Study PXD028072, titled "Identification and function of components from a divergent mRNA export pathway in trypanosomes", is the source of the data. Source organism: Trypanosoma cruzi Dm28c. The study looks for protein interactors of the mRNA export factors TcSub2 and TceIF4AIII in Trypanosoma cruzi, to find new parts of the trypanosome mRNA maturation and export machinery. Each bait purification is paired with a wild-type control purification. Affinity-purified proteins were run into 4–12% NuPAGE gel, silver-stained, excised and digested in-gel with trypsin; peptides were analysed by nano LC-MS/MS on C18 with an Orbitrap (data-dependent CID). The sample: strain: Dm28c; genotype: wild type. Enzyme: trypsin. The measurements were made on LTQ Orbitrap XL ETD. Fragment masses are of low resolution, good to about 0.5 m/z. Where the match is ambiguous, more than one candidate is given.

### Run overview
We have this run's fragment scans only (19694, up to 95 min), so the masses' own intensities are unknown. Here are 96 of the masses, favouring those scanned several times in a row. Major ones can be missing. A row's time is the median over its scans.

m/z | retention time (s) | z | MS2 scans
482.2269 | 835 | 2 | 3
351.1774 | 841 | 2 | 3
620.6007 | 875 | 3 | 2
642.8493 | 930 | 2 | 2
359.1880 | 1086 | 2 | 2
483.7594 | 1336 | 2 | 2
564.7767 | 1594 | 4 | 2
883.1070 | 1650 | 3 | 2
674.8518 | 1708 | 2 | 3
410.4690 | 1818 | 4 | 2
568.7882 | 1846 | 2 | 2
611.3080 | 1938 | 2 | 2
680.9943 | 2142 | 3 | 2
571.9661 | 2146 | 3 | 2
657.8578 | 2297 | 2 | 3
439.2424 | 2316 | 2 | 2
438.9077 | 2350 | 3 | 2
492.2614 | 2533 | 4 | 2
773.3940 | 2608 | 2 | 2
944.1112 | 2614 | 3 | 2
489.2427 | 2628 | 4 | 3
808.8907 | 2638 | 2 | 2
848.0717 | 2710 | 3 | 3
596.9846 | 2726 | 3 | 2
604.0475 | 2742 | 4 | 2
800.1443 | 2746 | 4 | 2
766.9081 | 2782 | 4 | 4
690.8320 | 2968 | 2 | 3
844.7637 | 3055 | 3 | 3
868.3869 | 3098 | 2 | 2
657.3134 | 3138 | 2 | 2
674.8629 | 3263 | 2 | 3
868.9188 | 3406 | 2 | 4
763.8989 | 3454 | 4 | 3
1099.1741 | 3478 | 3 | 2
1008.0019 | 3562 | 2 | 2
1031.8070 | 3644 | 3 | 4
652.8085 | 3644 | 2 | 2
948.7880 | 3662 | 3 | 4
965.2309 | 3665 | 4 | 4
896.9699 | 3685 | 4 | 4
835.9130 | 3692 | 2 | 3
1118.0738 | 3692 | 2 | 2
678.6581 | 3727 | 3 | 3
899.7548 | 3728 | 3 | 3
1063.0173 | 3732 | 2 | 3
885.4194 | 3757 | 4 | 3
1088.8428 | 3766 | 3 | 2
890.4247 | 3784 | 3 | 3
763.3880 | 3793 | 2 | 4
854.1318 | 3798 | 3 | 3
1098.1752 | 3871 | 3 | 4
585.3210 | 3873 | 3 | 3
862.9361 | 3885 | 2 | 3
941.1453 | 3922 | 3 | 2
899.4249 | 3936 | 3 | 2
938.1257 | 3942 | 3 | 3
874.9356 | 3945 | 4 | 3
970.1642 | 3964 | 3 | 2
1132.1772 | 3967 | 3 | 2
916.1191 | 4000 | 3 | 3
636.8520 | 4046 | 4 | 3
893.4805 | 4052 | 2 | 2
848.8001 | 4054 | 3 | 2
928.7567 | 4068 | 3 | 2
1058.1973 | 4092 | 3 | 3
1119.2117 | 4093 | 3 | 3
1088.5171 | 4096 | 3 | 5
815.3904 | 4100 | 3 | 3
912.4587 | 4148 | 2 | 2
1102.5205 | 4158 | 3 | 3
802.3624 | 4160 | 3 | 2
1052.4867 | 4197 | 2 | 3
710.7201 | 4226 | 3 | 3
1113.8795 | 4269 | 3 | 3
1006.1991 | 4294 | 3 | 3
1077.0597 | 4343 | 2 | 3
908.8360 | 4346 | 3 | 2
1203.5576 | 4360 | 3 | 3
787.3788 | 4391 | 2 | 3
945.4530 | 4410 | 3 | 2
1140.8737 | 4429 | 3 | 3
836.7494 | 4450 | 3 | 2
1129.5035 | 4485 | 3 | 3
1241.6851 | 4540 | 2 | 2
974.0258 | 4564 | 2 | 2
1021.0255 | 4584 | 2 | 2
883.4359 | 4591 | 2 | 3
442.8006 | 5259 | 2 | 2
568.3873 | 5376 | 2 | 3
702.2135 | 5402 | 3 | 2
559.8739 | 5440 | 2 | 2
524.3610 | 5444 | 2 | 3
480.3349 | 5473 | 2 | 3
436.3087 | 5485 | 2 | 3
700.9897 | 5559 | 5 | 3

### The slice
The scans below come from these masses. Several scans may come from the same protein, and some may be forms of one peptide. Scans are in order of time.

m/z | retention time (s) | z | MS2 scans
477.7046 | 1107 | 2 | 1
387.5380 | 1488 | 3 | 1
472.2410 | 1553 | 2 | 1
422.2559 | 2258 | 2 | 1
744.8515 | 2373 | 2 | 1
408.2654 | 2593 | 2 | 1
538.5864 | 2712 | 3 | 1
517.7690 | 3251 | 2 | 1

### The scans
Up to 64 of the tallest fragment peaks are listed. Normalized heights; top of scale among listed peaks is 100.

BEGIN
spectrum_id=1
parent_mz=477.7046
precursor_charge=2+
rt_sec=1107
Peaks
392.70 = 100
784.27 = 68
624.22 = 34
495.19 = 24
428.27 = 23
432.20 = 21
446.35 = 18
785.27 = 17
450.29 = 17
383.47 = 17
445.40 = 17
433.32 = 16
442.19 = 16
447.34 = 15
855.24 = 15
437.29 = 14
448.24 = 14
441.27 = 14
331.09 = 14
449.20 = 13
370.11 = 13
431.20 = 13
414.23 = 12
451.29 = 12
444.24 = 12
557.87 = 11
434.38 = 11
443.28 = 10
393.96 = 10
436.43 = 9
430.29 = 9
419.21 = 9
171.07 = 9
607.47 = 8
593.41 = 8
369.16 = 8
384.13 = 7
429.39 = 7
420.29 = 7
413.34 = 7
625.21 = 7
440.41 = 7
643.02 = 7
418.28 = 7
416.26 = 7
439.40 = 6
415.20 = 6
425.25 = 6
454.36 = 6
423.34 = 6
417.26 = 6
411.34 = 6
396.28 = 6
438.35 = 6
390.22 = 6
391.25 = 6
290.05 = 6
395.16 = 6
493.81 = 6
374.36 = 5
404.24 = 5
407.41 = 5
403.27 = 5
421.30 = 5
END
Labelled peaks: 495.19 -> y4; 624.22 -> y5 +E; 784.27 -> y6 +C(cam); 392.70 -> y6^2; 855.24 -> y7 +A; 428.27 -> y7^2; 171.07 -> b2 +VA; 331.09 -> b3 +C(cam); 442.19 -> b4-18; 432.20 -> a4; 625.21 -> y5 M+1; 785.27 -> y6 M+1
Shortlist:
1. VAC(cam)ETC(cam)SK (prob. 99%)
Source protein: S-adenosylmethionine synthase (TCDM_02068, V5B756)

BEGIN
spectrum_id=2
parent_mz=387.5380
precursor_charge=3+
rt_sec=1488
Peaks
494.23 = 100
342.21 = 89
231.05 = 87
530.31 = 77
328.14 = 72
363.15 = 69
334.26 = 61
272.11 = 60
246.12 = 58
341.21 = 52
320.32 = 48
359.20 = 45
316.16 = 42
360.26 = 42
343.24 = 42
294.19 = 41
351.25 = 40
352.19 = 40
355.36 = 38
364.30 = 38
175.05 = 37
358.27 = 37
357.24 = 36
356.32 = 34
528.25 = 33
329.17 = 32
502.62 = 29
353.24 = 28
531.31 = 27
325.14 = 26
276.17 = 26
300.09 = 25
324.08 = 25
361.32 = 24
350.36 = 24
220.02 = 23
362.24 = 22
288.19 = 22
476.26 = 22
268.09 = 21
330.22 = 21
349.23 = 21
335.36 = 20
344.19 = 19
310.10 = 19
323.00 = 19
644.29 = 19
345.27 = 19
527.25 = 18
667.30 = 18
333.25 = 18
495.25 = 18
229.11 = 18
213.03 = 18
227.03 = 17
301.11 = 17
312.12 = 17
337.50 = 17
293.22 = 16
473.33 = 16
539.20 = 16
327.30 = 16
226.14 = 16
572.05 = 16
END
Labelled peaks: 175.05 -> y1 +R; 363.15 -> y3 +TS; 494.23 -> y4 +M; 316.16 -> y5^2 +H; 530.31 -> b4; 667.30 -> b5 +H; 334.26 -> b5^2; 349.23 -> b3-18; 226.14 -> a2; 495.25 -> y4 M+1; 531.31 -> b4 M+1
Shortlist:
1. RPIYHMTSR (prob. 99%)
Source protein: S-adenosylmethionine synthase (TCDM_02068, V5B756)

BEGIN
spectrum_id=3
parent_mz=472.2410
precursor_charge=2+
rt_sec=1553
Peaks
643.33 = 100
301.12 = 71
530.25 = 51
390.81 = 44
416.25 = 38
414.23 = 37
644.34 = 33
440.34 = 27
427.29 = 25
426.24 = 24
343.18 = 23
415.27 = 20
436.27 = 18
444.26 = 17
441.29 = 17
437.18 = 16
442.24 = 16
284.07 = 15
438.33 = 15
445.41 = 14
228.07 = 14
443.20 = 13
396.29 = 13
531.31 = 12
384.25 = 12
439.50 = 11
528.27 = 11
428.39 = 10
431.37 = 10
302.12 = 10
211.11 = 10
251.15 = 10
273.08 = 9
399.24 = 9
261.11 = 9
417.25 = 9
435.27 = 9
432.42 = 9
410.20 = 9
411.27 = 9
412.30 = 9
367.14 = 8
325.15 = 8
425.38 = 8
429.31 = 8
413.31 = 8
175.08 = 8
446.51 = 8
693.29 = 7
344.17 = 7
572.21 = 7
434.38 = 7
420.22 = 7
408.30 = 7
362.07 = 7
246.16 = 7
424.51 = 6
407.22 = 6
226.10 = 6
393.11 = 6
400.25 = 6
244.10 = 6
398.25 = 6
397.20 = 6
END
Labelled peaks: 175.08 -> y1 +R; 416.25 -> y4 +PSG; 530.25 -> y5 +N; 643.33 -> y6 +L; 390.81 -> y7^2 +H; 301.12 -> b2 +YH; 414.23 -> b3 +L; 528.27 -> b4 +N; 398.25 -> y4-18; 399.24 -> y4-17; 396.29 -> b3-18; 273.08 -> a2; 417.25 -> y4 M+1; 531.31 -> y5 M+1; 644.34 -> y6 M+1
Shortlist:
1. YHLNPSGR (prob. 99%)
Source protein: S-adenosylmethionine synthase (TCDM_02068, V5B756)

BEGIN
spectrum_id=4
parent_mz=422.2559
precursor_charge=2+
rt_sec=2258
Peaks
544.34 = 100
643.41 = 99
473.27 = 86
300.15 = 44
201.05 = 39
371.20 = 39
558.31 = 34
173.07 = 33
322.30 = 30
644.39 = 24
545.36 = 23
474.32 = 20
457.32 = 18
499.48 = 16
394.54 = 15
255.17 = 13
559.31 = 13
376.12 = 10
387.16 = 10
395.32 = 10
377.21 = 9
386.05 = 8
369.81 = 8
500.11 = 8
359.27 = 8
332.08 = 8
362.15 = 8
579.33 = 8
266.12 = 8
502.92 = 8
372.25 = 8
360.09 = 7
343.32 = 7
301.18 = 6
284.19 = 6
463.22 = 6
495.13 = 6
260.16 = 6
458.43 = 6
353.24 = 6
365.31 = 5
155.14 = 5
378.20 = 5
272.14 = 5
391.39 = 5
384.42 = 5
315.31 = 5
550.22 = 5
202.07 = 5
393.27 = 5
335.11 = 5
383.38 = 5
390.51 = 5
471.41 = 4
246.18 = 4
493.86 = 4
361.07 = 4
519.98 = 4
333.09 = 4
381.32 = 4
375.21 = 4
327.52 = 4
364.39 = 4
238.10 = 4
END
Labelled peaks: 246.18 -> y2 +AR; 359.27 -> y3 +L; 473.27 -> y5 +GG; 544.34 -> y6 +A; 643.41 -> y7 +V; 322.30 -> y7^2; 201.05 -> b2 +SL; 300.15 -> b3 +V; 371.20 -> b4 +A; 353.24 -> b4-18; 173.07 -> a2; 272.14 -> a3; 372.25 -> b4 M+1; 474.32 -> y5 M+1; 545.36 -> y6 M+1; 644.39 -> y7 M+1
Shortlist:
1. SLVAGGLAR (prob. 99%)
Source protein: S-adenosylmethionine synthase (TCDM_02068, V5B756)

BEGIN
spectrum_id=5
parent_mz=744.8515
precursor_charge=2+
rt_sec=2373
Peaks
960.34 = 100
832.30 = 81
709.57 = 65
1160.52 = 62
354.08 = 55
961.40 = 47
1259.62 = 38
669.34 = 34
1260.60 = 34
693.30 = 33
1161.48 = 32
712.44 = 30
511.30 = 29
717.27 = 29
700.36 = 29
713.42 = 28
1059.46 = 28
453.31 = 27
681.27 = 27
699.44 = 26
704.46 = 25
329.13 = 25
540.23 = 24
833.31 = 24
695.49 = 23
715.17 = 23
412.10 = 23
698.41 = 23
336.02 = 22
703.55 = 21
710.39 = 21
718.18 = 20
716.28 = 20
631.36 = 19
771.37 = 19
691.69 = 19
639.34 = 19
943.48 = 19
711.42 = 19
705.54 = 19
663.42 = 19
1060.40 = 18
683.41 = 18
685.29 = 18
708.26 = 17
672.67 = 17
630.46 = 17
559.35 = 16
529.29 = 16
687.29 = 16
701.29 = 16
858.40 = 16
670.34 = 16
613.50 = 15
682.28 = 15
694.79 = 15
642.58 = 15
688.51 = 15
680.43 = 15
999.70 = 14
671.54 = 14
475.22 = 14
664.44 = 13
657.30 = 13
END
Labelled peaks: 540.23 -> y4; 669.34 -> y5 +E; 832.30 -> y6 +Y; 960.34 -> y7 +Q; 1059.46 -> y8 +V; 1160.52 -> y9 +T; 1259.62 -> y10 +V; 630.46 -> y10^2; 329.13 -> b3 +TQV; 529.29 -> b5 +TV; 657.30 -> b6 +Q; 511.30 -> b5-18; 639.34 -> b6-18; 670.34 -> y5 M+1; 833.31 -> y6 M+1; 961.40 -> y7 M+1; 1060.40 -> y8 M+1; 1161.48 -> y9 M+1; 1260.60 -> y10 M+1
Shortlist:
1. TQVTVQYEYDSR (prob. 99%)
Source protein: S-adenosylmethionine synthase (TCDM_02068, V5B756)

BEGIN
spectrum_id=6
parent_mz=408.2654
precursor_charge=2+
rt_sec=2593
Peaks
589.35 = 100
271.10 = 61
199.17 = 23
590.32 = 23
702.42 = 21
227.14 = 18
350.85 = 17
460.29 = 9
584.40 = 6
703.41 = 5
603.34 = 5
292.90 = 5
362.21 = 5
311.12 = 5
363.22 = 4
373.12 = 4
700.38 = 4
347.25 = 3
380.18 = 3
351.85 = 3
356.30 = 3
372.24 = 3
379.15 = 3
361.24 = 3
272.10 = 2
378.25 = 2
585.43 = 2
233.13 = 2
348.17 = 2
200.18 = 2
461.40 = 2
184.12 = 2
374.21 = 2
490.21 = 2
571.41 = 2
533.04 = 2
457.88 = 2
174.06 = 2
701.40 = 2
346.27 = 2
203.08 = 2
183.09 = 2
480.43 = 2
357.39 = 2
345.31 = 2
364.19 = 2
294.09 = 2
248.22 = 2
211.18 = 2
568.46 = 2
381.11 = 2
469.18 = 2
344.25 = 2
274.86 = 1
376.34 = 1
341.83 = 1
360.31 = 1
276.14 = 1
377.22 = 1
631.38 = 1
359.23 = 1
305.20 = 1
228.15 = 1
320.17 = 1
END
Labelled peaks: 347.25 -> y3 +VTK; 460.29 -> y4 +I; 589.35 -> y5 +E; 702.42 -> y6 +L; 227.14 -> b2 +IL; 356.30 -> b3 +E; 199.17 -> a2; 461.40 -> y4 M+1; 590.32 -> y5 M+1; 703.41 -> y6 M+1
Shortlist:
1. ILEIVTK (prob. 98%)
Source protein: S-adenosylmethionine synthase (TCDM_02068, V5B756)

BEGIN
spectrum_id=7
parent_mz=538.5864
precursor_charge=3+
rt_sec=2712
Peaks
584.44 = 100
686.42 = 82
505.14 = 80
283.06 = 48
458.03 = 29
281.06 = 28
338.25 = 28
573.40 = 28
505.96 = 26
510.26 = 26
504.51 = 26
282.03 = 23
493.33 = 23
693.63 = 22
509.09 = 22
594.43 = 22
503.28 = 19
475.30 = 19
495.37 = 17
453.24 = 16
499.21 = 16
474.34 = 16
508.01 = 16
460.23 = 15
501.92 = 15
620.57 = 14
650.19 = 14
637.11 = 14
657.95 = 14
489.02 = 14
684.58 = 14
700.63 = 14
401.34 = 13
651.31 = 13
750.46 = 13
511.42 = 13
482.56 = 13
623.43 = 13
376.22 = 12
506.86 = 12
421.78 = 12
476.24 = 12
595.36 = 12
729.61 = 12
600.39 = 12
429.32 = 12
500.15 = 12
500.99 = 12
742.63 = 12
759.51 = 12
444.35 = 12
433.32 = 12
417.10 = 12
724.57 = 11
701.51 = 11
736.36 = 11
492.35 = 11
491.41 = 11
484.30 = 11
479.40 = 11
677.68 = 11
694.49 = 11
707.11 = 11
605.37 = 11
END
Labelled peaks: 338.25 -> y2 +YR; 453.24 -> y3 +D; 623.43 -> y5 +GL; 584.44 -> y10^2; 657.95 -> y11^2 +F; 686.42 -> y12^2 +G
Shortlist:
1. EIGFDDGEKGLDYR (prob. 99%)
Source protein: S-adenosylmethionine synthase (TCDM_02068, V5B756)

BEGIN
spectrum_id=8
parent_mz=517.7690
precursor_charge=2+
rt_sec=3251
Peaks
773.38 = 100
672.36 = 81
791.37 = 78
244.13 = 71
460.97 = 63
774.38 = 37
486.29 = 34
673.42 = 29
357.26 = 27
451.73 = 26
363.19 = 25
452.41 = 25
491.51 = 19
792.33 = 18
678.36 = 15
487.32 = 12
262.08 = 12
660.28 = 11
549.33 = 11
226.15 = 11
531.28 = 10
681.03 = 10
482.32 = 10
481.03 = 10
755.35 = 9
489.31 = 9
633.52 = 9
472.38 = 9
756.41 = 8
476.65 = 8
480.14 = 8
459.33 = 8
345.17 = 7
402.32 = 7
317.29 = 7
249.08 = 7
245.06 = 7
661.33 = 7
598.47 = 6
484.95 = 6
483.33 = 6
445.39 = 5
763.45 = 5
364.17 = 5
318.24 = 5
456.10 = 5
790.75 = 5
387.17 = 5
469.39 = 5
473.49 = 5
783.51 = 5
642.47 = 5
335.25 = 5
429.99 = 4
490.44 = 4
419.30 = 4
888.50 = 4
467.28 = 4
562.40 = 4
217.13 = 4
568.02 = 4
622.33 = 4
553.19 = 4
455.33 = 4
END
Labelled peaks: 244.13 -> y2 +PK; 357.26 -> y3 +I; 486.29 -> y4 +E; 672.36 -> y5 +W; 773.38 -> y6 +T; 387.17 -> y6^2; 460.97 -> y7^2 +F; 489.31 -> y8^2 +G; 262.08 -> b3 +GGF; 363.19 -> b4 +T; 549.33 -> b5 +W; 678.36 -> b6 +E; 791.37 -> b7 +I; 888.50 -> b8 +P; 226.15 -> y2-18; 451.73 -> y7-18^2; 345.17 -> b4-18; 531.28 -> b5-18; 660.28 -> b6-18; 364.17 -> b4 M+1; 487.32 -> y4 M+1; 673.42 -> y5 M+1; 774.38 -> y6 M+1; 792.33 -> b7 M+1
Shortlist:
1. GGFTWEIPK (prob. 99%)
Source protein: S-adenosylmethionine synthase (TCDM_02068, V5B756)

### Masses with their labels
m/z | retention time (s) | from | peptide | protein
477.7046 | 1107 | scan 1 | VAC(cam)ETC(cam)SK | S-adenosylmethionine synthase (V5B756)
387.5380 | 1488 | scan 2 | RPIYHMTSR | S-adenosylmethionine synthase (V5B756)
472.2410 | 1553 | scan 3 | YHLNPSGR | S-adenosylmethionine synthase (V5B756)
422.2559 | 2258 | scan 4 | SLVAGGLAR | S-adenosylmethionine synthase (V5B756)
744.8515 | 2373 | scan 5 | TQVTVQYEYDSR | S-adenosylmethionine synthase (V5B756)
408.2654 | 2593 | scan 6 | ILEIVTK | S-adenosylmethionine synthase (V5B756)
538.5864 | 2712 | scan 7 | EIGFDDGEKGLDYR | S-adenosylmethionine synthase (V5B756)
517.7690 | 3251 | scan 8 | GGFTWEIPK | S-adenosylmethionine synthase (V5B756)

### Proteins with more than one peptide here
- Scans 1, 2, 3, 4, 5, 6, 7 and 8: 8 peptides of S-adenosylmethionine synthase (TCDM_02068, V5B756). These scans cover residues 42-49, 77-90, 169-180, 233-240, 295-303, 336-342, 359-367 and 380-388 of its 394 residues.